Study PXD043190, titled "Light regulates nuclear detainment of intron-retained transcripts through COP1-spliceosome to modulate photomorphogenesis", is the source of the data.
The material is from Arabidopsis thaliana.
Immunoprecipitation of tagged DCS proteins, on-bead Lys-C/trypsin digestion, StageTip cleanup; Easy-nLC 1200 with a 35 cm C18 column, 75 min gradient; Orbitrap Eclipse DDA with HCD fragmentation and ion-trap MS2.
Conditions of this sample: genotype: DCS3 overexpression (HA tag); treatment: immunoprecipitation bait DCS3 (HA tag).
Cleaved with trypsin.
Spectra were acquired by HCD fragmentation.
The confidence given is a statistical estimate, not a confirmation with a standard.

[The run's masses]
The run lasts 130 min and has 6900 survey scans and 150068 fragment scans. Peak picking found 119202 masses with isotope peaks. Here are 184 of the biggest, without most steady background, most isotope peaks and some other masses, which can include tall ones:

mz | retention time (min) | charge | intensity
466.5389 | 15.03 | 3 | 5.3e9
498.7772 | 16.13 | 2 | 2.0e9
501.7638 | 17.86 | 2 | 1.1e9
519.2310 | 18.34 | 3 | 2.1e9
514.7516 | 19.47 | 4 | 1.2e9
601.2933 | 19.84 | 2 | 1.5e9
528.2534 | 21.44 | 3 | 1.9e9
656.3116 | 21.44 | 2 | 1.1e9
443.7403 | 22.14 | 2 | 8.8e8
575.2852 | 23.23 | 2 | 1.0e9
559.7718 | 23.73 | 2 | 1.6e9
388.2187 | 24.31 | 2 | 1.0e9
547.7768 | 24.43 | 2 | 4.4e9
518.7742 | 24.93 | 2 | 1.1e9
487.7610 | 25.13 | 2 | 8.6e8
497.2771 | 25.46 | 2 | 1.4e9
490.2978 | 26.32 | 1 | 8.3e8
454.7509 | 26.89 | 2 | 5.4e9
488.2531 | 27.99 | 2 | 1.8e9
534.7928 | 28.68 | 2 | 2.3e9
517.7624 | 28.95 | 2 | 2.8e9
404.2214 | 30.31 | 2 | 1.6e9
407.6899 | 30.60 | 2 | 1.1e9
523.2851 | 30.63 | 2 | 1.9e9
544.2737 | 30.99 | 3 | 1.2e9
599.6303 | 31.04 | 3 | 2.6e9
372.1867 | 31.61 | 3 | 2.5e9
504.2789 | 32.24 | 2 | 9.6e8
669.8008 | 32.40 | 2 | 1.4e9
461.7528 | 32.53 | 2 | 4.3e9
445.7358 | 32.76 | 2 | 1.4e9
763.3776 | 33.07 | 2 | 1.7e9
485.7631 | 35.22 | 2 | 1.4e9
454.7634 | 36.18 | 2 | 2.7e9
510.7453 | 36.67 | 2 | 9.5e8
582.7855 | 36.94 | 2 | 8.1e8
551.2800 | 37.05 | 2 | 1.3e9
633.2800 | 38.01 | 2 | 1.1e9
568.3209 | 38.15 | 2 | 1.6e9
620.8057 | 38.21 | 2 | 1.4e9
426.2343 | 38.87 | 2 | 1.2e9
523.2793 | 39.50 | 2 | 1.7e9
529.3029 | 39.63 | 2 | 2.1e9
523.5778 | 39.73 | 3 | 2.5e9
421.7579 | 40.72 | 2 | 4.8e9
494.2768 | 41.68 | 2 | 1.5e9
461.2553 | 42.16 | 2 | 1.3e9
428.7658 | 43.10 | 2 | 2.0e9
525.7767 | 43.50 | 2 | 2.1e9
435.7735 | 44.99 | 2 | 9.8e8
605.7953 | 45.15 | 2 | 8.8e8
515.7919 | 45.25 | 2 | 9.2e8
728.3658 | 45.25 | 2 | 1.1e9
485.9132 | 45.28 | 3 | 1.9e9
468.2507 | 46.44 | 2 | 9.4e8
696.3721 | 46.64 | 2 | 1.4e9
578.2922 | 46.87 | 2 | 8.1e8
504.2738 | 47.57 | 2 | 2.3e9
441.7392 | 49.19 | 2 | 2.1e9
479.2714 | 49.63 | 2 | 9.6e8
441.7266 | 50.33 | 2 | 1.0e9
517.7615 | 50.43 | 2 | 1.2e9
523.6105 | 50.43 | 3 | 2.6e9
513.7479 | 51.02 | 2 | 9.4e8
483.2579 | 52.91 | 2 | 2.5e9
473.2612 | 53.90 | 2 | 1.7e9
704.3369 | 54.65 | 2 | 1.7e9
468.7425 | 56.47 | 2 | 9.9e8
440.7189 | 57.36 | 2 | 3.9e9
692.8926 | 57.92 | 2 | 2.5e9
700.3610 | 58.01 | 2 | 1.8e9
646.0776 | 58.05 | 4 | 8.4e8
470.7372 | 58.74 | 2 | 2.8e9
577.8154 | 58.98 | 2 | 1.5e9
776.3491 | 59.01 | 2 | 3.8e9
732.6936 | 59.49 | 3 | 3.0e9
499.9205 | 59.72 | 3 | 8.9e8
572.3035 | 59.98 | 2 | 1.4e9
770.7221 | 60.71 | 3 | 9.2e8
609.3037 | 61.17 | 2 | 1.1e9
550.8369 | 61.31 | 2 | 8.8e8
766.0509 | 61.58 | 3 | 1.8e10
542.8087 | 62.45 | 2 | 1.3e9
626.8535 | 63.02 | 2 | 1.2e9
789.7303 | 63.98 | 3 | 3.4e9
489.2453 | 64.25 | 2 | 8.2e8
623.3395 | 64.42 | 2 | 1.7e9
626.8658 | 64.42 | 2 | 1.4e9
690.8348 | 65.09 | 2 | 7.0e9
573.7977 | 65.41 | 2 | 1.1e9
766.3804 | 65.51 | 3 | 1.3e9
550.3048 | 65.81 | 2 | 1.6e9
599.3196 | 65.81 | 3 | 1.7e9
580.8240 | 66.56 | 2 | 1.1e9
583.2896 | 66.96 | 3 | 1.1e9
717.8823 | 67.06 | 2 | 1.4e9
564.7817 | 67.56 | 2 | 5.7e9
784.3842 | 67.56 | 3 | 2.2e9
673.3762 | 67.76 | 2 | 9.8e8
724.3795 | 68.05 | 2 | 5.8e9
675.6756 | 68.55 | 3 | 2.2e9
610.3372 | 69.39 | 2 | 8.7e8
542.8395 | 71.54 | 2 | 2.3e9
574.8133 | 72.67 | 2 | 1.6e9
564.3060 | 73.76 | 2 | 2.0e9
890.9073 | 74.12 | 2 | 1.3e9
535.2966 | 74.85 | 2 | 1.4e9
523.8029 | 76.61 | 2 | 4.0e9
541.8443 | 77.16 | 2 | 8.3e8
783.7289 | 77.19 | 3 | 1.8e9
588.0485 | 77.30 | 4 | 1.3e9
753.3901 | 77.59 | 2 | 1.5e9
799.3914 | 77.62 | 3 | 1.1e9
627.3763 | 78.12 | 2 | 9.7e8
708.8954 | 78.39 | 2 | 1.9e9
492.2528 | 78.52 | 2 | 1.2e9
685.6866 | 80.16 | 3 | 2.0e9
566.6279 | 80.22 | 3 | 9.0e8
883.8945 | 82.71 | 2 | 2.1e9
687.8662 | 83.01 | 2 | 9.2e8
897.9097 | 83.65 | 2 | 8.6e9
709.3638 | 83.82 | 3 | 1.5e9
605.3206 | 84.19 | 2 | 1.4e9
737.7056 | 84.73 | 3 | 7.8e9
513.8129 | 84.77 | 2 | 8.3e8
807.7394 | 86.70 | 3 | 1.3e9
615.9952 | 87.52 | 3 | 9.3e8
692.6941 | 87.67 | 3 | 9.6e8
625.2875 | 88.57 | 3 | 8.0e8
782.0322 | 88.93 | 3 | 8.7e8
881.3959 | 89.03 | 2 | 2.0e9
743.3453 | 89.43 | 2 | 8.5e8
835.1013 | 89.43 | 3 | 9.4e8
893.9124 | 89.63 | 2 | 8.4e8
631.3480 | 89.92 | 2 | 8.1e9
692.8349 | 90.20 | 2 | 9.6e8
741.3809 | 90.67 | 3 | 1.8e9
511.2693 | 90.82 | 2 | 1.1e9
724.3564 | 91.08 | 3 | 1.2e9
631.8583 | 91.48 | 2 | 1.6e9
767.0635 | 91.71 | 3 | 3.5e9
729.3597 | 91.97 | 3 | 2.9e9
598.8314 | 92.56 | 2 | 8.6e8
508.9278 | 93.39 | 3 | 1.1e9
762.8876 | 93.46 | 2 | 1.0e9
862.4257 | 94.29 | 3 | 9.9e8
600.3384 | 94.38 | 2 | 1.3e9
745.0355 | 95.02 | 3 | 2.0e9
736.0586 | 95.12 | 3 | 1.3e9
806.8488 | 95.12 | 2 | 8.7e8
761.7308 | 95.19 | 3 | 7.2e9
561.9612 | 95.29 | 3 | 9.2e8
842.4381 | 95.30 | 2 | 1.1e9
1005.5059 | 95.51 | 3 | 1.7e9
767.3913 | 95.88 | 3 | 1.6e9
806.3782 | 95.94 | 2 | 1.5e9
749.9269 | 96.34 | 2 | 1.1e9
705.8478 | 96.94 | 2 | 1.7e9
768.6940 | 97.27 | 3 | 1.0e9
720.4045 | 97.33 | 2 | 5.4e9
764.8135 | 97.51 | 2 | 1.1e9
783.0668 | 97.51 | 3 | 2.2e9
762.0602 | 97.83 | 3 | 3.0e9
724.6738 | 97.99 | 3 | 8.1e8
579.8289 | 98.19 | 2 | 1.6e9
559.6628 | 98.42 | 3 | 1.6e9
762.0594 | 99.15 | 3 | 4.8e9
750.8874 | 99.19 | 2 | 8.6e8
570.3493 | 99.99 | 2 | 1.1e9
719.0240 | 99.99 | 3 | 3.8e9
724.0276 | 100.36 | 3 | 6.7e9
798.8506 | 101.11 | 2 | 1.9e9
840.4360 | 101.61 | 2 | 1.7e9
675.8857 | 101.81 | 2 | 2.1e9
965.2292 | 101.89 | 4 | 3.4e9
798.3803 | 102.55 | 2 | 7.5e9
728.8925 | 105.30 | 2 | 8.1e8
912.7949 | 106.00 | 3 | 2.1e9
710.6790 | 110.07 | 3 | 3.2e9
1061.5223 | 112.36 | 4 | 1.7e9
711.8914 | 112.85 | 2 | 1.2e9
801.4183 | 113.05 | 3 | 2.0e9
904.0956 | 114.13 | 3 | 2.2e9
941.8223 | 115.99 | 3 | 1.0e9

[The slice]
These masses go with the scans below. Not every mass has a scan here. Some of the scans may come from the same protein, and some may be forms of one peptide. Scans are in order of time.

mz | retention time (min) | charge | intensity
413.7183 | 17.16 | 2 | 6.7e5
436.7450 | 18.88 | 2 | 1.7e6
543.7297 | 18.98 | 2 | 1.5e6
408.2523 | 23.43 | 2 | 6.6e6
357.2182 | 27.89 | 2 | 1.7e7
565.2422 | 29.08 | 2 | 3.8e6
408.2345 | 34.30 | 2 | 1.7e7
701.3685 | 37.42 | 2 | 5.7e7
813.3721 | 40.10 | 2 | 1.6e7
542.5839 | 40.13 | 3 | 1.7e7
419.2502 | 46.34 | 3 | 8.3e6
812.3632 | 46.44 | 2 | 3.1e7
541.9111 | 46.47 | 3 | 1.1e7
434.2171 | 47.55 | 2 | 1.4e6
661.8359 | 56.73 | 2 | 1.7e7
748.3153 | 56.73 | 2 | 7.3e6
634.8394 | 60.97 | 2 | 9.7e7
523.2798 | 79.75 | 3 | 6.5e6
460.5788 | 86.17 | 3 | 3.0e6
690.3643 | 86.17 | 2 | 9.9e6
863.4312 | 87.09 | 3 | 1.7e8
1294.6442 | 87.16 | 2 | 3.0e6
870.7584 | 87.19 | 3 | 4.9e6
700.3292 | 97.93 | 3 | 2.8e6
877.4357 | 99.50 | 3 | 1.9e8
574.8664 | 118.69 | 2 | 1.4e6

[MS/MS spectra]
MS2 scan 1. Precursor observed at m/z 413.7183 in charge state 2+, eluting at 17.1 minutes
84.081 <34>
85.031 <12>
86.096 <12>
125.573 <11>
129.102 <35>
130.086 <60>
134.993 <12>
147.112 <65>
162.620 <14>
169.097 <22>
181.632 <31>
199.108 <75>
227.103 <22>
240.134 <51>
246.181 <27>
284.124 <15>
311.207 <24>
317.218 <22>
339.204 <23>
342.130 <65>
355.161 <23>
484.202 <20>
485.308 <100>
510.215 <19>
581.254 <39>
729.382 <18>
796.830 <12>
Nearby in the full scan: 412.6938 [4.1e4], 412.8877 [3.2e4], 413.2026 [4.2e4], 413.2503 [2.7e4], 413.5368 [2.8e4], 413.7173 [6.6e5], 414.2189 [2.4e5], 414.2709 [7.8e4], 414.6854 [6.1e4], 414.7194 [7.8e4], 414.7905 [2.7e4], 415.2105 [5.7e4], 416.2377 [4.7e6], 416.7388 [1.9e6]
Assignments: 84.08 = imm. K-NH3; 129.10 = y1-H2O; 130.09 = y1-NH3; 147.11 = y1; 169.10 = int(PA); 199.11 = a2; 227.10 = b2; 240.13 = int(PAA); 246.18 = y2; 284.12 = int(DPA); 317.22 = y3; 339.20 = int(PAAV); 342.13 = b3; 355.16 = int(DPAA); 485.31 = y5; 510.22 = b5; 581.25 = b6; 729.38 = y7
Possible peptides:
- PEDPAAVK, probability 0.99

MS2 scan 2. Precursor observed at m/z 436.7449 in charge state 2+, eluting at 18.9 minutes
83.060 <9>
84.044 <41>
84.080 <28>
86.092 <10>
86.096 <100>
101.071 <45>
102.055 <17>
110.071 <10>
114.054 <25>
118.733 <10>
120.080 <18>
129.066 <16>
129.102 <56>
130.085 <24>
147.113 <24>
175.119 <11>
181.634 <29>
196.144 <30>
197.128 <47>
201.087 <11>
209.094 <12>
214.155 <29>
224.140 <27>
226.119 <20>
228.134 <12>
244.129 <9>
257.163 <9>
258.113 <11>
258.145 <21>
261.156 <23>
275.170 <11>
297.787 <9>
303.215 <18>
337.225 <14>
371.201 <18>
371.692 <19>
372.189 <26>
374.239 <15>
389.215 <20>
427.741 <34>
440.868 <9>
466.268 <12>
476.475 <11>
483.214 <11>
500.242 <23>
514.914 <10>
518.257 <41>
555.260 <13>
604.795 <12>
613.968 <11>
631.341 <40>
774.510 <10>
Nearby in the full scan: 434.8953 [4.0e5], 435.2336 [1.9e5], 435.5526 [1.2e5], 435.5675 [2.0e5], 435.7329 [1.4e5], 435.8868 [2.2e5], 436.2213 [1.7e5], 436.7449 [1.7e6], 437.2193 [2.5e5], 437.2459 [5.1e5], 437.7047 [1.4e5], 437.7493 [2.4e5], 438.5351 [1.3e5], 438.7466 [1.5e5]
Assignments: 84.04 = imm. E-H2O; 84.08 = imm. K-NH3; 86.10 = imm. L/I; 101.07 = a1; 102.06 = imm. E; 129.10 = y1-H2O; 130.09 = y1-NH3; 147.11 = y1; 214.16 = a2; 224.14 = b2-H2O; 244.13 = y2-NH3; 261.16 = y2; 337.23 = b3-H2O; 371.20 = y3-H2O; 372.19 = y3-NH3; 389.22 = y3; 427.74 = precursor-H2O 2+; 466.27 = b4-H2O; 500.24 = y4-H2O; 518.26 = y4; 631.34 = y5
Possible peptides:
- QLLEQNK, probability 0.95

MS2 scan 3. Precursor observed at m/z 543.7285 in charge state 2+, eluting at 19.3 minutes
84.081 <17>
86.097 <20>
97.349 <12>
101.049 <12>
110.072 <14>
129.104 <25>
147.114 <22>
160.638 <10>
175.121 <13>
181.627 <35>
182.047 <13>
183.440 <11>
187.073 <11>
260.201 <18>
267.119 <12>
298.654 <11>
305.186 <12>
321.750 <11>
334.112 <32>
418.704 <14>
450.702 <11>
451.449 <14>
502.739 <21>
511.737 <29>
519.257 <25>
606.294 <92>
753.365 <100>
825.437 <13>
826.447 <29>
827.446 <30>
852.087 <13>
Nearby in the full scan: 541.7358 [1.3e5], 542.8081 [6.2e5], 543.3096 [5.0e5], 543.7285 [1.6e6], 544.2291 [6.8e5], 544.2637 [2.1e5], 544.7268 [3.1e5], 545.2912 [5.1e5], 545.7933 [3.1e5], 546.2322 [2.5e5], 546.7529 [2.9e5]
Assignments: 175.12 = y1; 187.07 = b2; 334.11 = b3; 418.70 = y7-CH4SO 2+; 450.70 = y7 2+; 511.74 = precursor-CH4SO 2+; 519.26 = y4; 606.29 = y5; 753.37 = y6
Possible peptides:
- ADM[Oxidation]FSESQR, probability 0.99

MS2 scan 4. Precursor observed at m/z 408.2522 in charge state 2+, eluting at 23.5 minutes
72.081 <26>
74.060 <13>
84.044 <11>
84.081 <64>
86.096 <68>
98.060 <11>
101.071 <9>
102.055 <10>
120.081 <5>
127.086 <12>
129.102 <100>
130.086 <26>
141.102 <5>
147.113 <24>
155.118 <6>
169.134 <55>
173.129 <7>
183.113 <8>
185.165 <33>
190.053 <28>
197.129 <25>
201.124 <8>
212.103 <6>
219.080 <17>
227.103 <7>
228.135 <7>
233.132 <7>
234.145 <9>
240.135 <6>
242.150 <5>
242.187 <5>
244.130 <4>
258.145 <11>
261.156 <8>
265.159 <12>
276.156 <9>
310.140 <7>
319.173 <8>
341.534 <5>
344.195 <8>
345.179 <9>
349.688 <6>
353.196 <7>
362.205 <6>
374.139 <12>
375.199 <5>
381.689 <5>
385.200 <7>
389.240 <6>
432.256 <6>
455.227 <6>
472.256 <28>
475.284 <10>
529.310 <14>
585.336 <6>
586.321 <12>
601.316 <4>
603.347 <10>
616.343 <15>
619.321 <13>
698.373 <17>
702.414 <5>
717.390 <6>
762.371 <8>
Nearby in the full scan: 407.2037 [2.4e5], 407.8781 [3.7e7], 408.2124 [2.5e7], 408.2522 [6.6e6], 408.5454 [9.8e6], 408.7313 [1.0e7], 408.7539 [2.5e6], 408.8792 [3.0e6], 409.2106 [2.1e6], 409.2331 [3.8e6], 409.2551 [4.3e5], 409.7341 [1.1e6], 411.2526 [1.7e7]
Assignments: 72.08 = imm. V; 84.04 = imm. Q-NH3; 84.08 = imm. K-NH3; 86.10 = imm. L/I; 101.07 = imm. Q; 129.10 = y1-H2O; 130.09 = y1-NH3; 147.11 = y1; 185.17 = a2; 234.15 = y2; 344.20 = y3-H2O; 345.18 = y3-NH3; 362.21 = y3; 475.28 = y4; 585.34 = y5-H2O; 586.32 = y5-NH3; 603.35 = y5; 702.41 = y6
Possible peptides:
- LVQLQSK, probability 0.95

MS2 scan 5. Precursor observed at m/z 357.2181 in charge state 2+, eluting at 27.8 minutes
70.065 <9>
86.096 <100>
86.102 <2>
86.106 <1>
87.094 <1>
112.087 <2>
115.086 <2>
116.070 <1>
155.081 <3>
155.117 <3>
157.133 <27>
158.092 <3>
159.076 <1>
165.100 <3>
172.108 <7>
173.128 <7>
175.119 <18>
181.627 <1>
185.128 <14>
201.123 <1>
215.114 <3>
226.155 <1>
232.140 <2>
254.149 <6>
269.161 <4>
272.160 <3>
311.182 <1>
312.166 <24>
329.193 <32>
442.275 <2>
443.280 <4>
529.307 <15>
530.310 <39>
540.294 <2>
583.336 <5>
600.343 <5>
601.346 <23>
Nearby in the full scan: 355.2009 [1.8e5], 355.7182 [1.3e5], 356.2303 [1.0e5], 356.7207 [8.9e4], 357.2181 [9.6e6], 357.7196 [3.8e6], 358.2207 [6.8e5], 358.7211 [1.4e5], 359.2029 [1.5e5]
Assignments: 70.07 = imm. P; 86.10 = imm. L/I; 112.09 = imm. R-NH3; 155.08 = int(PG); 157.13 = a2; 158.09 = y1-NH3; 159.08 = int(AS); 173.13 = int(SI-CO); 175.12 = y1; 185.13 = b2; 201.12 = int(SI); 215.11 = y2-NH3; 232.14 = y2; 254.15 = b3-H2O; 272.16 = b3; 311.18 = y3-H2O; 312.17 = y3-NH3; 329.19 = y3; 442.28 = y4; 529.31 = y5; 600.34 = y6
Possible peptides:
- LASIPGR, probability 0.95

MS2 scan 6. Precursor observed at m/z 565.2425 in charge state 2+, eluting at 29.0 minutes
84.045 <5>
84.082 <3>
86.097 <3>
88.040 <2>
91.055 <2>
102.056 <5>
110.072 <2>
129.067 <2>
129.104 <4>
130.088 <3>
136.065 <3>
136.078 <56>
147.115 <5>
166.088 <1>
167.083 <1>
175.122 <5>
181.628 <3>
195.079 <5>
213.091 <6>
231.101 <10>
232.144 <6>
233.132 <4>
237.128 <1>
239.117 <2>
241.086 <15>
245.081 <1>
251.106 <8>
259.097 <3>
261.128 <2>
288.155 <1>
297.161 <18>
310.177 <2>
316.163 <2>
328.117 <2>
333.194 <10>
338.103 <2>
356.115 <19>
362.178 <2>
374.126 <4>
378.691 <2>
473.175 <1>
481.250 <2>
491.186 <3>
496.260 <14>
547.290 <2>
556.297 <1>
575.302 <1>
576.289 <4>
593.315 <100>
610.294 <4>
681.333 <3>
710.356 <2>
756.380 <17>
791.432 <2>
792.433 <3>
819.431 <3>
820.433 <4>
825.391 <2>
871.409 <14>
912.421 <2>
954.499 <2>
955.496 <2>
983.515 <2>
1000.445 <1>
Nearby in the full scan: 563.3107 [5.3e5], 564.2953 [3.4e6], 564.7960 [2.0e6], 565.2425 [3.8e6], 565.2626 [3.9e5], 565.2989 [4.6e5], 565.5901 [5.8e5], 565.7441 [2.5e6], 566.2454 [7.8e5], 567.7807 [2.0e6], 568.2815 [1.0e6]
Assignments: 84.05 = imm. E-H2O; 88.04 = imm. D; 102.06 = a1; 136.08 = imm. Y; 175.12 = y1; 231.10 = a2; 232.14 = y2; 233.13 = int(YP-CO); 241.09 = b2-H2O; 245.08 = int(ED); 259.10 = b2; 261.13 = int(YP); 288.16 = y5-H2O 2+; 297.16 = y5 2+; 316.16 = y3-NH3; 333.19 = y3; 356.12 = b3-H2O; 362.18 = int(PYT); 374.13 = b3; 378.69 = y6 2+; 496.26 = y4; 575.30 = y5-H2O; 576.29 = y5-NH3; 593.32 = y5; 756.38 = y6; 871.41 = y7; 1000.45 = y8
Possible peptides:
- EEDYPYTGR, probability 0.99

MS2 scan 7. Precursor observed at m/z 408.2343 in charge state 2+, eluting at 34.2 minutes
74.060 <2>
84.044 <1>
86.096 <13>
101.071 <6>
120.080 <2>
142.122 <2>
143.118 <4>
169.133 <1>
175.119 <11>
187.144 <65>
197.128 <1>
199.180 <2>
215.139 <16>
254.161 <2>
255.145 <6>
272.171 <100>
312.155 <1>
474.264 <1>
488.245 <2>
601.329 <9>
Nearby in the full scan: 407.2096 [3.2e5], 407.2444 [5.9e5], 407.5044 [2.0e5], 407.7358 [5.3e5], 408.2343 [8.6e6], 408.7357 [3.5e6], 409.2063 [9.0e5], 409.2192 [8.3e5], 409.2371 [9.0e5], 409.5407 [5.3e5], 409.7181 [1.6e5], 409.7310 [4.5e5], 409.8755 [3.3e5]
Assignments: 74.06 = a1; 86.10 = imm. L/I; 175.12 = y1; 187.14 = a2; 197.13 = b2-H2O; 215.14 = b2; 254.16 = y2-H2O; 255.15 = y2-NH3; 272.17 = y2; 488.25 = y4; 601.33 = y5
Possible peptides:
- TLLTDPR, probability 0.98

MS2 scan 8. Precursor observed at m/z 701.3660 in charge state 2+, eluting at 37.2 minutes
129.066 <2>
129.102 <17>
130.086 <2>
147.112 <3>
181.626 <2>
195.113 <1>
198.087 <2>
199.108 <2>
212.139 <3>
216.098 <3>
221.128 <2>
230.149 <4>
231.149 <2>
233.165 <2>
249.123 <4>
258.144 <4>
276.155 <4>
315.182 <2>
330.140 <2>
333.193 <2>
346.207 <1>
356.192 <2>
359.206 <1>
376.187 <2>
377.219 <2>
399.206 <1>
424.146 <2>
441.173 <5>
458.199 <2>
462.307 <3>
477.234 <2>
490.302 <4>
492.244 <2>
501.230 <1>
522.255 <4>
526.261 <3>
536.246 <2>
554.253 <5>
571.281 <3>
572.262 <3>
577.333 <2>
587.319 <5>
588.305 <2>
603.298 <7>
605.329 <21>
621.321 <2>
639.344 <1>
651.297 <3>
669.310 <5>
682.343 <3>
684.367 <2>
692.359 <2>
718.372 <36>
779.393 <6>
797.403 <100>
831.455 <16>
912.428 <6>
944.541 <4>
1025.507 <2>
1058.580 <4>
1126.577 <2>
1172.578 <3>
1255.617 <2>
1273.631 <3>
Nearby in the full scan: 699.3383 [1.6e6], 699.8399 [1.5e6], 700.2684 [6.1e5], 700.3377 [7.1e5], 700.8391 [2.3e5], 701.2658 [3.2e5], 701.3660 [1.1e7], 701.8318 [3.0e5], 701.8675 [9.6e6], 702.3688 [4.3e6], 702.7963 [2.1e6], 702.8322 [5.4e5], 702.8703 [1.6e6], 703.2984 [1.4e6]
Assignments: 129.10 = y1-H2O; 130.09 = y1-NH3; 147.11 = y1; 195.11 = int(PP); 199.11 = int(PT); 212.14 = b2-H2O; 221.13 = int(TF-CO); 230.15 = b2; 249.12 = int(TF); 258.14 = y2-H2O; 276.16 = y2; 359.21 = b3-H2O; 376.19 = int(FID); 377.22 = b3; 399.21 = y7 2+; 462.31 = a4; 477.23 = int(TFID); 490.30 = b4; 522.26 = int(PPPTE); 577.33 = a5; 587.32 = b5-H2O; 588.31 = b5-NH3; 603.30 = y5; 605.33 = b5; 651.30 = int(PPPTEE); 682.34 = y6-H2O; 684.37 = b6-H2O; 692.36 = precursor-H2O 2+; 779.39 = y7-H2O; 797.40 = y7; 912.43 = y8; 1025.51 = y9; 1126.58 = b10; 1172.58 = y10; 1255.62 = b11; 1273.63 = y11
Possible peptides:
- KTFIDPPPTEEK, probability 0.99

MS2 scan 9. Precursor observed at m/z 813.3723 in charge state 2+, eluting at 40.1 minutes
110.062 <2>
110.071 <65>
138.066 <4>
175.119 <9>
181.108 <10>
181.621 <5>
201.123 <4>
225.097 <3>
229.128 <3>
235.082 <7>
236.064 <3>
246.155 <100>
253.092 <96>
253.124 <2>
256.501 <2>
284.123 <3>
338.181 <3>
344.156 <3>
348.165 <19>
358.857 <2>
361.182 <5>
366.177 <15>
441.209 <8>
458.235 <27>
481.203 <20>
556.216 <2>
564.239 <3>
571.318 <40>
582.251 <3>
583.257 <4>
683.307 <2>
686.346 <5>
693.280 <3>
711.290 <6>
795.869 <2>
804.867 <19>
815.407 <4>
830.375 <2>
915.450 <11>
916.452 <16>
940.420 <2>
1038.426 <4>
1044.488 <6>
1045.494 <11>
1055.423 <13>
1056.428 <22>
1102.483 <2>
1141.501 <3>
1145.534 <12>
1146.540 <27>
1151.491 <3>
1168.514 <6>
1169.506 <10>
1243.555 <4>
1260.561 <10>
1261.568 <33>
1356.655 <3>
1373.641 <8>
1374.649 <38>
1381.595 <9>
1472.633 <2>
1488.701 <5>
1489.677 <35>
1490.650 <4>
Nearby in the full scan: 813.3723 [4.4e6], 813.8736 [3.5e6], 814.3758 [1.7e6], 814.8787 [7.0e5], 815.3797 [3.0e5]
Assignments: 110.07 = imm. H; 175.12 = y1; 225.10 = a2; 229.13 = y2-NH3; 235.08 = b2-H2O; 246.16 = y2; 253.09 = b2; 284.12 = int(PDA); 338.18 = a3; 344.16 = y3-NH3; 348.17 = b3-H2O; 361.18 = y3; 366.18 = b3; 441.21 = y4-NH3; 458.24 = y4; 481.20 = b4; 564.24 = b5-H2O; 571.32 = y5; 582.25 = b5; 686.35 = y6; 693.28 = b6-H2O; 711.29 = b6; 804.87 = precursor-NH3 2+; 915.45 = y8; 1044.49 = y9; 1055.42 = b9; 1145.53 = y10; 1151.49 = b10-NH3; 1168.51 = b10; 1260.56 = y11; 1373.64 = y12
Possible peptides:
- HDIDTETQDIPDAR, probability 0.99

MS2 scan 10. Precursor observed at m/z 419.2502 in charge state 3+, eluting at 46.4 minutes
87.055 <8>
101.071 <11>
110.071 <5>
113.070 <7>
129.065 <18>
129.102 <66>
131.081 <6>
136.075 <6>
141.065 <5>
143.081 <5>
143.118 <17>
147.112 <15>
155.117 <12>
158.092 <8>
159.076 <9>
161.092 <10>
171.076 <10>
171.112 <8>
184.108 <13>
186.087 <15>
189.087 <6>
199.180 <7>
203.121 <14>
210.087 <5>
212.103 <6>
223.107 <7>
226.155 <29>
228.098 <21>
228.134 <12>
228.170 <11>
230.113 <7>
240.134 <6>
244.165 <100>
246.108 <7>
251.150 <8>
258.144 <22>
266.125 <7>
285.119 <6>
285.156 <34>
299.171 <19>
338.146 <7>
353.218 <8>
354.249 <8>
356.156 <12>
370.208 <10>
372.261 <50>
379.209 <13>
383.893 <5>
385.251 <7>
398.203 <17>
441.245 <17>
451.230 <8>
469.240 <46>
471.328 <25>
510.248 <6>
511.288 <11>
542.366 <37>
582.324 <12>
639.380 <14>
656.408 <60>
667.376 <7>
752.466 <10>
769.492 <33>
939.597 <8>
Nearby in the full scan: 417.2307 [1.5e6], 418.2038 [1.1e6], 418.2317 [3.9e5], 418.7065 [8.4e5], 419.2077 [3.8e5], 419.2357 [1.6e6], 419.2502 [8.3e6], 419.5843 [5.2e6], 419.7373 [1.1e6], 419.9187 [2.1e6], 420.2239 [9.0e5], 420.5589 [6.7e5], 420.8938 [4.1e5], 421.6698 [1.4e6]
Assignments: 87.06 = imm. N; 101.07 = a2; 129.07 = b2; 129.10 = y1-H2O; 131.08 = int(GT-CO); 141.07 = int(GT-H2O); 143.12 = int(GL-CO); 147.11 = y1; 158.09 = int(NA-CO); 159.08 = int(GT); 161.09 = int(TS-CO); 171.08 = int(TS-H2O); 171.11 = int(GL); 186.09 = int(NA); 189.09 = int(TS); 212.10 = b3-H2O; 226.16 = y2-H2O; 228.10 = int(GTS-H2O); 228.13 = int(LN); 228.17 = int(VK); 230.11 = b3; 240.13 = int(SGL-H2O); 244.17 = y2; 246.11 = int(GTS); 258.14 = int(SGL); 285.16 = int(NAV); 299.17 = int(LNA); 354.25 = y3-H2O; 356.16 = b5-H2O; 372.26 = y3; 385.25 = y7 2+; 469.24 = b6-H2O; 471.33 = y4; 542.37 = y5; 582.32 = b7-H2O; 639.38 = y6-NH3; 656.41 = y6; 752.47 = y7-NH3; 769.49 = y7; 939.60 = y9
Possible peptides:
- AGTSGLLNAVKPK, probability 0.99

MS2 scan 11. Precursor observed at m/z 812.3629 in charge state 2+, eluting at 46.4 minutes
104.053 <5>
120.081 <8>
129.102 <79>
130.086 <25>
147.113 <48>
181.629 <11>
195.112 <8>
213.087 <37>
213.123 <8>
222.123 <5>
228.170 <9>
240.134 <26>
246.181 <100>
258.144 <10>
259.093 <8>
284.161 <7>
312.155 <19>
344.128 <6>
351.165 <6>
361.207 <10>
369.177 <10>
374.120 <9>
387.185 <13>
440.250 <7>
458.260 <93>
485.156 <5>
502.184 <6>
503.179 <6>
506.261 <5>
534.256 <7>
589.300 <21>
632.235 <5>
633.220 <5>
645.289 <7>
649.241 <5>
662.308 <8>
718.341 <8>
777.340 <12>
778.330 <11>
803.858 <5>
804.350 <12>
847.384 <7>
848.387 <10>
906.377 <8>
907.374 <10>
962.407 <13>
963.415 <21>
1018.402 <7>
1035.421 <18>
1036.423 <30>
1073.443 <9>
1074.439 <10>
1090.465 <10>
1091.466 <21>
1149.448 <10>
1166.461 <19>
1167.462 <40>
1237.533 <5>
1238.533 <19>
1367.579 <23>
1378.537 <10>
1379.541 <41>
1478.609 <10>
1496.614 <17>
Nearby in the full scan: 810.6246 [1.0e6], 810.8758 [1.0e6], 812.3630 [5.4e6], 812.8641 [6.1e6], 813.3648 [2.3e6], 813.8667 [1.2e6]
Assignments: 104.05 = imm. M; 120.08 = imm. F; 129.10 = y1-H2O; 130.09 = y1-NH3; 147.11 = y1; 213.09 = int(PD); 228.17 = y2-H2O; 240.13 = b2-H2O; 246.18 = y2; 258.14 = b2; 259.09 = int(EE); 312.16 = int(PDV); 344.13 = int(MPD); 351.17 = y6-NH3 2+; 361.21 = y3; 369.18 = b3-H2O; 374.12 = int(DEE); 387.19 = b3; 440.25 = y4-H2O; 458.26 = y4; 506.26 = a4; 534.26 = b4; 589.30 = y5; 645.29 = b5-NH3; 662.31 = b5; 718.34 = y6; 777.34 = b6; 803.86 = precursor-NH3 2+; 847.38 = y7; 906.38 = b7; 962.41 = y8; 1018.40 = b8-NH3; 1035.42 = b8; 1073.44 = y9-NH3; 1074.44 = y9-NH3 isotope; 1090.47 = y9; 1149.45 = b9-NH3; 1166.46 = b9; 1237.53 = y10; 1378.54 = b11; 1478.61 = y12-NH3
Possible peptides:
- KEEFQDEEMPDVK, probability 0.99

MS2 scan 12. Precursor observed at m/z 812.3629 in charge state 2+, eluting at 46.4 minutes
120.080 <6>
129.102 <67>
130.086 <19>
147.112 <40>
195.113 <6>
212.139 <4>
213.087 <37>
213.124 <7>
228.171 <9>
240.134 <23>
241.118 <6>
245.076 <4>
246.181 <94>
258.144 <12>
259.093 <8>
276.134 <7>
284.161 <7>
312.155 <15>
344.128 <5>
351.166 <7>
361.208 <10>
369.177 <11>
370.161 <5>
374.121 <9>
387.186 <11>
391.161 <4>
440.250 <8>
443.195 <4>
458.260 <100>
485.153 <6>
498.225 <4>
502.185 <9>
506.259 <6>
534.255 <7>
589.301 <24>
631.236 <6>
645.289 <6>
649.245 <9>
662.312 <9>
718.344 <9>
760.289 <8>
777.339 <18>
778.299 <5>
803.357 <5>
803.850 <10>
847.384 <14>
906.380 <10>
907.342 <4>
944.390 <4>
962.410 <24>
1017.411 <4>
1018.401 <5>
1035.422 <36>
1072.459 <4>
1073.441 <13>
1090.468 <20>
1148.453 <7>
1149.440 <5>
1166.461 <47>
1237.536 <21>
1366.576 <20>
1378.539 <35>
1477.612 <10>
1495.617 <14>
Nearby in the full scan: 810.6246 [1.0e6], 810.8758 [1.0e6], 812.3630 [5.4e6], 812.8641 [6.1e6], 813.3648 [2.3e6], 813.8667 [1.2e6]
Same precursor as scan 11 and at about the same time. The peaks in common include that scan's y3, y4, y5, y6, y7, y8, y9 and y10.
Assignments: 120.08 = imm. F; 129.10 = y1-H2O; 130.09 = y1-NH3; 147.11 = y1; 213.09 = int(PD); 228.17 = y2-H2O; 240.13 = b2-H2O; 241.12 = b2-NH3; 245.08 = int(DE); 246.18 = y2; 258.14 = b2; 259.09 = int(EE); 276.13 = int(FQ); 312.16 = int(PDV); 344.13 = int(MPD); 361.21 = y3; 369.18 = b3-H2O; 370.16 = b3-NH3; 374.12 = int(DEE); 387.19 = b3; 391.16 = int(FQD); 440.25 = y4-H2O; 443.20 = int(MPDV); 458.26 = y4; 506.26 = a4; 534.26 = b4; 589.30 = y5; 645.29 = b5-NH3; 662.31 = b5; 718.34 = y6; 777.34 = b6; 803.36 = precursor-H2O 2+; 803.85 = precursor-NH3 2+; 847.38 = y7; 906.38 = b7; 962.41 = y8; 1017.41 = b8-H2O; 1018.40 = b8-NH3; 1035.42 = b8; 1072.46 = y9-H2O; 1073.44 = y9-NH3; 1090.47 = y9; 1148.45 = b9-H2O; 1149.44 = b9-NH3; 1166.46 = b9; 1237.54 = y10; 1366.58 = y11; 1378.54 = b11; 1477.61 = b12; 1495.62 = y12
Possible peptides:
- KEEFQDEEMPDVK, probability 0.99

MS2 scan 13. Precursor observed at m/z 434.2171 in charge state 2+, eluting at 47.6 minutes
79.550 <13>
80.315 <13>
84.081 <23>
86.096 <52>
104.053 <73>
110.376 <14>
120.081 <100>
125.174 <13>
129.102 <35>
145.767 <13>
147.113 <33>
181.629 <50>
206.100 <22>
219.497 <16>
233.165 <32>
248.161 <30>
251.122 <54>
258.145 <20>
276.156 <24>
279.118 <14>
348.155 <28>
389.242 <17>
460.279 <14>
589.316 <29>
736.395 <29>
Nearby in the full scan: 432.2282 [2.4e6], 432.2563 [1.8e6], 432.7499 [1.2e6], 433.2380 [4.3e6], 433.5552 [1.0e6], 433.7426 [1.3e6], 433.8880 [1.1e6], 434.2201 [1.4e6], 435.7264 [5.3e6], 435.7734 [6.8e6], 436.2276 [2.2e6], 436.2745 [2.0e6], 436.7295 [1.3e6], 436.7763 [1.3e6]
Assignments: 84.08 = imm. K-NH3; 86.10 = imm. L/I; 104.05 = imm. M; 120.08 = imm. F; 129.10 = y1-H2O; 147.11 = y1; 251.12 = a2; 258.15 = y2-H2O; 276.16 = y2; 279.12 = b2; 348.16 = int(FEA); 389.24 = y3; 460.28 = y4; 589.32 = y5; 736.40 = y6
Possible peptides:
- MFEALEK, probability 0.99

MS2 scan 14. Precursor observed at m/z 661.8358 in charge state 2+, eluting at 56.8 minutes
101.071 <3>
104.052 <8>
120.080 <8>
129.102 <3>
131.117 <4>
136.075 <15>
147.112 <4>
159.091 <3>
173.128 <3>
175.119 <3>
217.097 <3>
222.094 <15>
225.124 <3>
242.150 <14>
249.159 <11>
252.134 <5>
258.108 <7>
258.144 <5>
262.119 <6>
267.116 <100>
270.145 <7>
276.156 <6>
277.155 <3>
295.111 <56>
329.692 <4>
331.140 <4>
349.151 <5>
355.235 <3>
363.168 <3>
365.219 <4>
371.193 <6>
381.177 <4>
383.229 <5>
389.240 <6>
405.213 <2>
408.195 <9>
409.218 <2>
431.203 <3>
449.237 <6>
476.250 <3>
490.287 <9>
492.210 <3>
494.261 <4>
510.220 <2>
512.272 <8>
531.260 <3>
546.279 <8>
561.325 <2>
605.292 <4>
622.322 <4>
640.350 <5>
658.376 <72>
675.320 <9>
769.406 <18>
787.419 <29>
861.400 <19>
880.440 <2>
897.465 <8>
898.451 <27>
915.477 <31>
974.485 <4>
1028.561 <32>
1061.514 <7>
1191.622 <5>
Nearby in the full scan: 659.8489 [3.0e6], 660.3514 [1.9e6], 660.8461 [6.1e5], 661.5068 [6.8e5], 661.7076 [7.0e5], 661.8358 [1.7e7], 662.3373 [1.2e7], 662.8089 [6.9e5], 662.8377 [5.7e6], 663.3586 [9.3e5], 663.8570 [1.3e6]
Assignments: 101.07 = imm. Q; 104.05 = imm. M; 129.10 = y1-H2O; 136.08 = imm. Y; 147.11 = y1; 242.15 = int(IQ); 249.16 = int(YI-CO); 252.13 = int(PAT-H2O); 258.11 = int(QE); 258.14 = y2-H2O; 267.12 = a2; 270.15 = int(PAT); 276.16 = y2; 277.16 = int(YI); 295.11 = b2; 329.69 = y6 2+; 371.19 = int(IQE); 383.23 = int(PATI); 389.24 = y3; 405.21 = int(YIQ); 408.20 = b3; 449.24 = y8-H2O 2+; 490.29 = y4; 512.27 = int(PATIE); 561.33 = y5; 658.38 = y6; 769.41 = y7-H2O; 787.42 = y7; 897.47 = y8-H2O; 898.45 = y8-NH3; 915.48 = y8; 1028.56 = y9; 1191.62 = y10
Possible peptides:
- MYIQEPATIEK, probability 0.99

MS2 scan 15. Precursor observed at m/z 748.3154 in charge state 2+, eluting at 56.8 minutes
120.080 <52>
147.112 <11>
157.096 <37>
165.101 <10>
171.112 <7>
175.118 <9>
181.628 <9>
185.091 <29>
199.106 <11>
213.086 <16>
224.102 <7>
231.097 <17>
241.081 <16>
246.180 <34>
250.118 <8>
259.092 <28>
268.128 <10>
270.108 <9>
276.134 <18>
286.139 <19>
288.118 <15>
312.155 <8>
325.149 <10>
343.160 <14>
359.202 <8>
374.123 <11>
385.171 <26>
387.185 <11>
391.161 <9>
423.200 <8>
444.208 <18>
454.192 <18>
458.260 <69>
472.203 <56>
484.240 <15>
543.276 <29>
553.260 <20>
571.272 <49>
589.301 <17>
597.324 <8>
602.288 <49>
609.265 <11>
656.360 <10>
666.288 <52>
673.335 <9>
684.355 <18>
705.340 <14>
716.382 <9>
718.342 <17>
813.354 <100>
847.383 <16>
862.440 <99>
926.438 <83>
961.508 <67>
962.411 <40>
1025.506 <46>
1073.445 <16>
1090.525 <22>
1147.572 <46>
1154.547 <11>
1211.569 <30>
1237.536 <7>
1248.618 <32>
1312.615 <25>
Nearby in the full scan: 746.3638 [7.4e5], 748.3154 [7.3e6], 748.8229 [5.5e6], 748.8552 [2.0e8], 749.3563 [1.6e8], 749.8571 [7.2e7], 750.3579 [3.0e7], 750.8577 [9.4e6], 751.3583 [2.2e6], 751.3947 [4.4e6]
Against scan 11, this peptide measures about 128.10 Da lighter. The peaks in common include that scan's y1, y2, y4, y5, y6, y7, y8 and y10. Moved by the same mass: that scan's b3 to 259.09 (b2 here).
Assignments: 120.08 = imm. F; 147.11 = y1; 231.10 = a2; 241.08 = b2-H2O; 246.18 = y2; 259.09 = b2; 312.16 = int(PDV); 391.16 = int(FQD); 458.26 = y4; 589.30 = y5; 718.34 = y6; 847.38 = y7; 962.41 = y8; 1073.45 = y9-NH3; 1237.54 = y10
Possible peptides:
- EEFQDEEMPDVK, probability 0.99
Likely interfering peptide: SPTGEVIFGGETM[Oxidation]R [z=2] - 175.12 = y1; 185.09 = b2; 286.14 = b3; 343.16 = b4; 423.20 = y3; 472.20 = b5; 571.27 = b6; 609.27 = y5; 666.29 = y6; 684.36 = b7; 813.35 = y7; 926.44 = y8; 1025.51 = y9; 1154.55 = y10; 1211.57 = y11; 1312.62 = y12

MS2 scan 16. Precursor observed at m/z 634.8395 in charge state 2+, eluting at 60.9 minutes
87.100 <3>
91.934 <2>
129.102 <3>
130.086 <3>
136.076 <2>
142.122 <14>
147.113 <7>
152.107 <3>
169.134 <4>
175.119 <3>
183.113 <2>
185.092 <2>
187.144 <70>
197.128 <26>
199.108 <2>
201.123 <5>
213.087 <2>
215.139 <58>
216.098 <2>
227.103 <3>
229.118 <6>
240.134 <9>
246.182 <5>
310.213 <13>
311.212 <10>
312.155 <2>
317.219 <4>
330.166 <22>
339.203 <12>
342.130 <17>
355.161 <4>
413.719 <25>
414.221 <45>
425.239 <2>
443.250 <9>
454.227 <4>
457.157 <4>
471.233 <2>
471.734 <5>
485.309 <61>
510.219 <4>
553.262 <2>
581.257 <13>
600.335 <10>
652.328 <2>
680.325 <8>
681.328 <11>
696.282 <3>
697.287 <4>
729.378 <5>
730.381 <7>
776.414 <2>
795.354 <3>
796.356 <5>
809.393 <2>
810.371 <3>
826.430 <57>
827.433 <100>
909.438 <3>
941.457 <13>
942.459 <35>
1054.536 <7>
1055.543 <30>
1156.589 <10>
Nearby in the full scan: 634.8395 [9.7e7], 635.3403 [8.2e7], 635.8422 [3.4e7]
Relative to scan 1, the neutral mass is about 442.24 Da heavier. Recurring here: that scan's y1, y2, y3, y5 and y7.
Assignments: 129.10 = y1-H2O; 130.09 = y1-NH3; 147.11 = y1; 185.09 = int(DP-CO); 187.14 = a2; 197.13 = b2-H2O; 199.11 = int(PE-CO); 201.12 = int(LD-CO); 213.09 = int(DP); 215.14 = b2; 227.10 = int(PE); 229.12 = int(LD); 240.13 = int(PAA); 246.18 = y2; 310.21 = b3-H2O; 312.16 = int(TLD-H2O); 317.22 = y3; 330.17 = int(TLD); 339.20 = int(PAAV); 342.13 = int(DPE); 355.16 = int(DPAA); 413.72 = y8 2+; 425.24 = b4-H2O; 443.25 = b4; 457.16 = int(DPED); 471.23 = y9 2+; 485.31 = y5; 510.22 = int(PEDPA); 581.26 = int(PEDPAA); 600.34 = y6; 729.38 = y7; 826.43 = y8; 941.46 = y9; 1054.54 = y10
Possible peptides:
- ITLDPEDPAAVK, probability 0.99

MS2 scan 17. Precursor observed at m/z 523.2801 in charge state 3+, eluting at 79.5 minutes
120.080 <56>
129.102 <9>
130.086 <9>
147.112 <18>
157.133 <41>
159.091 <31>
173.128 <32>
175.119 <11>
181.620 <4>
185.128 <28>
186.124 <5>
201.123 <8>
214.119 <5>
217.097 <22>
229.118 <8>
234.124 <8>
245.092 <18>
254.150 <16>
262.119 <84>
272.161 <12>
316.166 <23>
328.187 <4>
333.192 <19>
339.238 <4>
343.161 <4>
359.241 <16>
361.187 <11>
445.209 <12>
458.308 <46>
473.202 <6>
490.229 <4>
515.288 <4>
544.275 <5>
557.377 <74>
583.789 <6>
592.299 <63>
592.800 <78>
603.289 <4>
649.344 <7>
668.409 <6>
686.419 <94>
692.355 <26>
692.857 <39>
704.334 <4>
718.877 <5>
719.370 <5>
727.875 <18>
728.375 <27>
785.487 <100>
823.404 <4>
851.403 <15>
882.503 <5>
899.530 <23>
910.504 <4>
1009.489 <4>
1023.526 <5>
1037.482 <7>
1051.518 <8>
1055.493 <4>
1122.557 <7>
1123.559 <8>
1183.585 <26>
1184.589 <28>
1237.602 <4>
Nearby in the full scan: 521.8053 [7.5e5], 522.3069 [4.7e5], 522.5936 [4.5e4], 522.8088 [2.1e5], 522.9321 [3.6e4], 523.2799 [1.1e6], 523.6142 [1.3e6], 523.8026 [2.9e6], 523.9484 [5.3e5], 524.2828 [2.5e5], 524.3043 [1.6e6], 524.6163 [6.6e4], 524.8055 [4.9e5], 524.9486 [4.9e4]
Against scan 5, this peptide measures about 854.40 Da heavier. Shared peaks include that scan's b2 and b3. Moved by the same mass: that scan's y3 to 1183.59 (y9 here).
Assignments: 120.08 = imm. F; 129.10 = y1-H2O; 130.09 = y1-NH3; 147.11 = y1; 157.13 = a2; 159.09 = imm. W; 185.13 = b2; 254.15 = b3-H2O; 272.16 = b3; 316.17 = y2-NH3; 333.19 = y2; 583.79 = y9-NH3 2+; 592.30 = y9 2+; 592.80 = y9 2+ isotope; 603.29 = int(PGRYE); 692.36 = y11 2+; 692.86 = y11 2+ isotope; 704.33 = int(PGRYET); 727.88 = y12 2+; 728.38 = y12 2+ isotope; 1183.59 = y9; 1184.59 = y9 isotope
Possible peptides:
- LASIPGRYETFWK, probability 0.99

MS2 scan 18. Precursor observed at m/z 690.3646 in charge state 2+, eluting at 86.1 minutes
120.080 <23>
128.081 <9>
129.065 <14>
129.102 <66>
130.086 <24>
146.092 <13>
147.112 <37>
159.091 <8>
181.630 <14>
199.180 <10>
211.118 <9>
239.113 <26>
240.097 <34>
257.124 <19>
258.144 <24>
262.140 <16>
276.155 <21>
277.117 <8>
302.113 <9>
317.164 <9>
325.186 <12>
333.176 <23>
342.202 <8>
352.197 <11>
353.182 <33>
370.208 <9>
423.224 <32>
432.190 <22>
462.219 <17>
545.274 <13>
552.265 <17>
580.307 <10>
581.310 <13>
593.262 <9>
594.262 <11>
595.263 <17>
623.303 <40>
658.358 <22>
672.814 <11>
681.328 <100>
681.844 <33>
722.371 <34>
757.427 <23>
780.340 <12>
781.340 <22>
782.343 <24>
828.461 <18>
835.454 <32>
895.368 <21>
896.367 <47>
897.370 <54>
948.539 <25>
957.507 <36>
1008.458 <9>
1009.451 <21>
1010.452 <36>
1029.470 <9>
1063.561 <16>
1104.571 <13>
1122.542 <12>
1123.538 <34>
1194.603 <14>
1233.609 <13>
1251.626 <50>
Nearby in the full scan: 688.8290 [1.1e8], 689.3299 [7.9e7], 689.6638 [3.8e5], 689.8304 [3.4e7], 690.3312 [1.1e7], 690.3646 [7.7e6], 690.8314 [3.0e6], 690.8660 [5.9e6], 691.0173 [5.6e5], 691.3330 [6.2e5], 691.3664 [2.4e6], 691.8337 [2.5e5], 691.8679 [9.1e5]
Assignments: 120.08 = imm. F; 129.10 = y1-H2O; 130.09 = y1-NH3; 147.11 = y1; 258.14 = y2-H2O; 276.16 = y2; 277.12 = int(EF); 317.16 = b3; 342.20 = int(DLL); 370.21 = b7-H2O 2+; 423.22 = y3; 432.19 = b4; 545.27 = b5; 552.27 = y4; 623.30 = y5; 658.36 = b6; 722.37 = y6; 757.43 = b7; 828.46 = b8; 835.45 = y7; 948.54 = y8; 957.51 = b9; 1063.56 = y9; 1104.57 = b10; 1194.60 = y10; 1233.61 = b11; 1251.63 = y11
Possible peptides:
- KGMDLLVAEFEK, probability 0.99

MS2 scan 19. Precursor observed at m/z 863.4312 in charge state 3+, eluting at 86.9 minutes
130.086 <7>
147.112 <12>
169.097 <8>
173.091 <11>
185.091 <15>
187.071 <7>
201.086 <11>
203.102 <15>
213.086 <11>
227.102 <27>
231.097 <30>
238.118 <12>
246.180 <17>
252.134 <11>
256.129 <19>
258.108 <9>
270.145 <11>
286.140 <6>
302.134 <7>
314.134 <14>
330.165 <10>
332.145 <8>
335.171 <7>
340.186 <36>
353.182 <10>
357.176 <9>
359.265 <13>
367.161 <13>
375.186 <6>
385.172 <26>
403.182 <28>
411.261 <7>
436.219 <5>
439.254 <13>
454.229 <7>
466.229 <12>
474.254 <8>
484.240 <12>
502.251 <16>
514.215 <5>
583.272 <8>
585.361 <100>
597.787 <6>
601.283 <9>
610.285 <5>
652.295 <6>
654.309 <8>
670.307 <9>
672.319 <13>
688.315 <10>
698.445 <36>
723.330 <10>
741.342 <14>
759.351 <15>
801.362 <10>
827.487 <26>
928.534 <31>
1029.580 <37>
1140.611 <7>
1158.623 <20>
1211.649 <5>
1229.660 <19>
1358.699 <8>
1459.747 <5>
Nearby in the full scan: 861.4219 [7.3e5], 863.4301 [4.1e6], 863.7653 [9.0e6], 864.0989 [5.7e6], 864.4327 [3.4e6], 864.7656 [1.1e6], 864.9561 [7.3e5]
Assignments: 130.09 = y1-NH3; 147.11 = y1; 169.10 = int(AP); 173.09 = b2; 185.09 = int(TT-H2O); 187.07 = int(GE); 201.09 = int(EA); 203.10 = int(TT); 213.09 = int(TE-H2O); 227.10 = int(PE); 231.10 = int(TE); 246.18 = y2; 252.13 = int(PAT-H2O); 256.13 = b3-H2O; 258.11 = int(GEA); 270.15 = int(PAT); 286.14 = int(EVG); 302.13 = int(TEA); 314.13 = int(TTE-H2O); 330.17 = int(TEV); 332.15 = int(TTE); 340.19 = int(ELP); 357.18 = int(VGEA); 359.27 = y3; 375.19 = a4; 385.17 = b4-H2O; 403.18 = b4; 439.25 = int(PEIV); 474.25 = a5; 484.24 = b5-H2O; 502.25 = b5; 585.36 = y5; 601.28 = int(PATTTE); 670.31 = b7-H2O; 688.32 = b7; 698.45 = y6; 741.34 = b8-H2O; 759.35 = b8; 827.49 = y7; 928.53 = y8; 1029.58 = y9; 1140.61 = y10-H2O; 1158.62 = y10; 1211.65 = y11-H2O; 1229.66 = y11; 1358.70 = y12; 1459.75 = y13
Possible peptides:
- ATTEVGEAPATTTEAETTELPEIVK, probability 0.99

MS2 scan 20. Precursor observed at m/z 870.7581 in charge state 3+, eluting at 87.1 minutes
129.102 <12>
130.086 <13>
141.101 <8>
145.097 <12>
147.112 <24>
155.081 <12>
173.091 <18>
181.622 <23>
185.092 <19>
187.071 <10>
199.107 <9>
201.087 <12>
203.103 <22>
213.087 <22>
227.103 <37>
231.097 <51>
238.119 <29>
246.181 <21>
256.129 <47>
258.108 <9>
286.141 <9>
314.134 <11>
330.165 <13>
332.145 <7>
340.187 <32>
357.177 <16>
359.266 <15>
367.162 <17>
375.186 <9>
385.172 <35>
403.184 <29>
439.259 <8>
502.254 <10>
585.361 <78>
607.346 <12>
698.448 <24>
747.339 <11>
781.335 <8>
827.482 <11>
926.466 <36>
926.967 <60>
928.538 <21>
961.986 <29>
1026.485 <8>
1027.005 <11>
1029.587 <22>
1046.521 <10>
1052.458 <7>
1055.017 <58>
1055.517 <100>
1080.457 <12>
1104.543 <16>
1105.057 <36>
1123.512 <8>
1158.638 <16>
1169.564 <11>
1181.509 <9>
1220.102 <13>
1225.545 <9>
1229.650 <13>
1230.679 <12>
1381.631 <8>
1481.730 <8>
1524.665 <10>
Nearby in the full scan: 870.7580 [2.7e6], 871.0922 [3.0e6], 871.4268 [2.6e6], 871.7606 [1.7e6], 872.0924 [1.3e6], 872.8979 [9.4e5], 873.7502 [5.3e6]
Compared with scan 19, the neutral mass is about 21.98 Da heavier. Recurring here: scan 19's y3, y5, y6, y7, y8, y9, y10 and y11. Shifted by that mass: scan 19's y13 to 1481.73.
Assignments: 129.10 = y1-H2O; 130.09 = y1-NH3; 145.10 = a2; 147.11 = y1; 155.08 = b2-H2O; 173.09 = b2; 185.09 = int(TT-H2O); 187.07 = int(GE); 199.11 = int(PE-CO); 201.09 = int(EA); 203.10 = int(TT); 213.09 = int(TE-H2O); 227.10 = int(PE); 231.10 = int(TE); 246.18 = y2; 256.13 = b3-H2O; 258.11 = int(GEA); 286.14 = int(EVG); 314.13 = int(TTE-H2O); 330.17 = int(TEV); 332.15 = int(TTE); 340.19 = int(ELP); 357.18 = int(VGEA); 359.27 = y3; 375.19 = a4; 385.17 = b4-H2O; 403.18 = b4; 439.26 = int(PEIV); 502.25 = b5; 585.36 = y5; 698.45 = y6; 827.48 = y7; 926.47 = y17 2+; 926.97 = y17 2+ isotope; 928.54 = y8; 961.99 = y18 2+; 1026.49 = y19 2+; 1029.59 = y9; 1046.52 = y20-NH3 2+; 1055.02 = y20 2+; 1055.52 = y20 2+ isotope; 1104.54 = y21 2+; 1158.64 = y10; 1229.65 = y11; 1381.63 = b14; 1481.73 = y13
Possible peptides:
- ATTEVGEAPATTTEAETTELPEIVK, carrying a sodium ion in place of a proton (+21.982 Da) at an undetermined site, probability 0.90

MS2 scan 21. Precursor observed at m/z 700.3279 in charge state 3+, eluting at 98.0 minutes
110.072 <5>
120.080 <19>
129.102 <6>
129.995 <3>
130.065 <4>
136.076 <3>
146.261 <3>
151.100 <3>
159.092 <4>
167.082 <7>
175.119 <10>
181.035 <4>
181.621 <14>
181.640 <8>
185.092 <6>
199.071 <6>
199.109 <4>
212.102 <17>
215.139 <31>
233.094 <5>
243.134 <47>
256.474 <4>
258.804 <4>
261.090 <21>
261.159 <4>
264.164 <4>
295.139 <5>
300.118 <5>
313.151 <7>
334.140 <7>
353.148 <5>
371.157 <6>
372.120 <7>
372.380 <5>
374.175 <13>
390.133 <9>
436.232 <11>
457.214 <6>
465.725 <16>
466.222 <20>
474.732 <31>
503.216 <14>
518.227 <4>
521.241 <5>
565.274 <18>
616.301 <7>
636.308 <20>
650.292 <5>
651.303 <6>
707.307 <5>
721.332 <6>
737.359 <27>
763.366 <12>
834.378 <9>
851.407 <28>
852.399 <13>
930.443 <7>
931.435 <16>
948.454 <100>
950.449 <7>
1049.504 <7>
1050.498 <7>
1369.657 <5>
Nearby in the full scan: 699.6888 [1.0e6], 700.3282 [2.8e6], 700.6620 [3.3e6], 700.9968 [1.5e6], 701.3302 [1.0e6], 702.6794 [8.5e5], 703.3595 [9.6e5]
Assignments: 120.08 = imm. F; 175.12 = y1; 199.11 = int(TP); 212.10 = int(PN); 215.14 = a2; 233.09 = int(EM-CO); 243.13 = b2; 261.09 = int(EM); 261.16 = int(LF); 295.14 = int(TPN-H2O); 313.15 = int(TPN); 334.14 = int(FAD); 372.12 = int(EME-H2O); 374.18 = b3; 390.13 = int(EME); 436.23 = y3; 465.73 = y8-H2O 2+; 466.22 = y8-NH3 2+; 474.73 = y8 2+; 503.22 = b4; 521.24 = int(MELF); 565.27 = y4; 616.30 = b5; 636.31 = y5; 737.36 = y6; 763.37 = b6; 834.38 = y7-NH3; 851.41 = y7; 930.44 = y8-H2O; 931.44 = b8-H2O; 948.45 = y8; 1049.50 = y9; 1050.50 = y9 isotope
Possible peptides:
- IEMELFADTTPNTAENFR, probability 0.99

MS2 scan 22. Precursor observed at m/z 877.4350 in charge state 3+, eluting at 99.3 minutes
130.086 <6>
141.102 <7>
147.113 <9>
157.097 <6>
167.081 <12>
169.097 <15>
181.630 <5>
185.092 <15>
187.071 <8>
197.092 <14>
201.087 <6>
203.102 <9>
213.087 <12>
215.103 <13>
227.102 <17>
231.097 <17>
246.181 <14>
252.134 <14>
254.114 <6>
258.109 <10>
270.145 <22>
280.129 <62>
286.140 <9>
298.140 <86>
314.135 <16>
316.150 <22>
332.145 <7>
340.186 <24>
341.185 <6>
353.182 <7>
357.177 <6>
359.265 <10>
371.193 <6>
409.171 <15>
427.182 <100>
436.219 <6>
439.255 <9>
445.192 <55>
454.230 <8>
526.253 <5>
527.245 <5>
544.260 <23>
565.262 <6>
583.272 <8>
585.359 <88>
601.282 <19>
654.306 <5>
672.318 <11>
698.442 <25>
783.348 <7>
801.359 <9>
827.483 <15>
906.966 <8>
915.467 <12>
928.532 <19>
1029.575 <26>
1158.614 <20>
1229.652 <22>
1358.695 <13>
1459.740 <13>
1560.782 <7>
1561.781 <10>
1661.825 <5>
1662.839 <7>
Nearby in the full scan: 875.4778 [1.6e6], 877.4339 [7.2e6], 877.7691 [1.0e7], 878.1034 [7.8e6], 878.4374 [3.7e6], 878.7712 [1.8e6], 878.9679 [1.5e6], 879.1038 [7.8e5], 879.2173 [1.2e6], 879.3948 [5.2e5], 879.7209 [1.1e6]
Against scan 19, the neutral mass is about 42.01 Da heavier. Shared peaks include that scan's y6, y7, y8, y9, y10, y11, y12 and y13. Moved by the same mass: scan 19's b2 to 215.10, b4 to 445.19, b5 to 544.26, b8 to 801.36.
Assignments: 130.09 = y1-NH3; 141.10 = int(AP-CO); 147.11 = y1; 157.10 = int(VG); 169.10 = int(AP); 185.09 = int(TT-H2O); 187.07 = int(GE); 197.09 = b2-H2O; 201.09 = int(EA); 203.10 = int(TT); 213.09 = int(TE-H2O); 215.10 = b2; 227.10 = int(PE); 231.10 = int(TE); 246.18 = y2; 252.13 = int(PAT-H2O); 258.11 = int(GEA); 270.15 = int(PAT); 286.14 = int(EVG); 298.14 = b3-H2O; 314.14 = int(TTE-H2O); 316.15 = b3; 332.15 = int(TTE); 340.19 = int(ELP); 357.18 = int(VGEA); 359.27 = y3; 371.19 = int(PATT); 427.18 = b4-H2O; 439.26 = int(PEIV); 445.19 = b4; 526.25 = b5-H2O; 544.26 = b5; 583.27 = b6-H2O; 585.36 = y5; 601.28 = b6; 698.44 = y6; 783.35 = b8-H2O; 801.36 = b8; 827.48 = y7; 906.97 = y17-NH3 2+; 915.47 = y17 2+; 928.53 = y8; 1029.58 = y9; 1158.61 = y10; 1229.65 = y11; 1358.70 = y12; 1459.74 = y13; 1560.78 = y14; 1561.78 = y14 isotope; 1661.83 = y15; 1662.84 = y15 isotope
Possible peptides:
- [Acetyl]-ATTEVGEAPATTTEAETTELPEIVK, probability 0.85
- anything else, probability 0.15

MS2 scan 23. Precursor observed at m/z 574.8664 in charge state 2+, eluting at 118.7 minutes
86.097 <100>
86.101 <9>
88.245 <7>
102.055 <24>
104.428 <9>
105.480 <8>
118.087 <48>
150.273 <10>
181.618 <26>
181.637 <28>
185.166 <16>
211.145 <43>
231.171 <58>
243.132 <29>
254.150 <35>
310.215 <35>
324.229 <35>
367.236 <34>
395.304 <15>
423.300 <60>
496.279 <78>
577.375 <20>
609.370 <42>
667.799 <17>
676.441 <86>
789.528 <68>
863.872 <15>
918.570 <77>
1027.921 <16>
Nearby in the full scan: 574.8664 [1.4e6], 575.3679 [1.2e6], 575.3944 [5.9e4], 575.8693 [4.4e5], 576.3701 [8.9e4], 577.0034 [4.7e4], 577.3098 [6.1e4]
Assignments: 86.10 = imm. L/I; 102.06 = imm. E; 118.09 = y1; 211.15 = b2; 231.17 = y2; 243.13 = int(LE); 254.15 = int(VPG); 310.22 = int(PLV); 324.23 = b3; 367.24 = int(LVPG); 395.30 = a4; 423.30 = b4; 496.28 = int(PGVLE); 577.38 = b6; 676.44 = b7; 789.53 = b8; 918.57 = b9
Possible peptides:
- LPLVPGVLELV, probability 0.99

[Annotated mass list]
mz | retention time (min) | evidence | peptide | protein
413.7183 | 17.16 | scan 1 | PEDPAAVK | At2g21870
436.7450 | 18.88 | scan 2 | QLLEQNK | a variant or close relative of Mitochondrial ATP synthase subunit G protein (A0A5S9XWZ1)
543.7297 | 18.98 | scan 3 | ADM[Oxidation]FSESQR | At2g21870
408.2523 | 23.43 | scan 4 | LVQLQSK | a variant or close relative of Mitochondrial ATP synthase subunit G protein (A0A5S9XWZ1)
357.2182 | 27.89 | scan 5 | LASIPGR | Mitochondrial ATP synthase subunit G protein (A0A5S9XWZ1)
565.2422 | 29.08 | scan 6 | EEDYPYTGR | RD19C
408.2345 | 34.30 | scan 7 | TLLTDPR | FTSZ1
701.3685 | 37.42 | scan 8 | KTFIDPPPTEEK | UCRY
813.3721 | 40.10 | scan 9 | HDIDTETQDIPDAR | At2g21870
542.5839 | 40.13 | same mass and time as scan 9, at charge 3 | HDIDTETQDIPDAR | At2g21870
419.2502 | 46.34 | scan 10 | AGTSGLLNAVKPK | UCRY
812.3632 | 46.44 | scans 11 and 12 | KEEFQDEEMPDVK | At2g21870
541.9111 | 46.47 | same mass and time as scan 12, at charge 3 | KEEFQDEEMPDVK | At2g21870
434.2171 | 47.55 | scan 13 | MFEALEK | At2g21870
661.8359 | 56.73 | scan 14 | MYIQEPATIEK | a variant or close relative of Mitochondrial ATP synthase subunit G protein (A0A5S9XWZ1)
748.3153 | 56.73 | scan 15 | EEFQDEEMPDVK | At2g21870
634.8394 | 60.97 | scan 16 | ITLDPEDPAAVK | At2g21870
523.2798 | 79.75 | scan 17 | LASIPGRYETFWK | Mitochondrial ATP synthase subunit G protein (A0A5S9XWZ1)
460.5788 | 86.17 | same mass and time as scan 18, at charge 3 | KGMDLLVAEFEK | At2g21870
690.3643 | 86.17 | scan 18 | KGMDLLVAEFEK | At2g21870
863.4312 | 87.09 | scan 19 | ATTEVGEAPATTTEAETTELPEIVK | CURT1B
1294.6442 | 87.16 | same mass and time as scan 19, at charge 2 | ATTEVGEAPATTTEAETTELPEIVK | CURT1B
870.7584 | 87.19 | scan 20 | ATTEVGEAPATTTEAETTELPEIVK with a sodium ion in place of a proton (+21.982 Da); the site is not settled | CURT1B
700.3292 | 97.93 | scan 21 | IEMELFADTTPNTAENFR | CYP18-4
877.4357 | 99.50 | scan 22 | [Acetyl]-ATTEVGEAPATTTEAETTELPEIVK | CURT1B
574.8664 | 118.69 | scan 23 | LPLVPGVLELV | CURT1B

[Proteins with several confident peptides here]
- Scans 1, 3, 9, 11, 12, 13, 15, 16 and 18: 8 peptides of Probable ATP synthase 24 kDa subunit, mitochondrial (At2g21870, Q9SJ12). These scans cover residues 70-81, 94-102, 105-118, 143-149, 164-175 and 220-232 of its 240 residues.
- Scans 2, 4, 5, 14 and 17: 5 peptides of Mitochondrial ATP synthase subunit G protein (C24_LOCUS19633, A0A5S9XWZ1) or of its close relatives.
- Scans 8 and 10: 2 peptides of Cytochrome b-c1 complex subunit 10, mitochondrial (UCRY, Q94K78). These scans cover residues 2-14 and 46-57 of its 57 residues.
- Scans 19, 20, 22 and 23: 2 peptides of Protein CURVATURE THYLAKOID 1B, chloroplastic (CURT1B, Q8LCA1). These scans cover residues 64-88 and 127-137 of its 174 residues.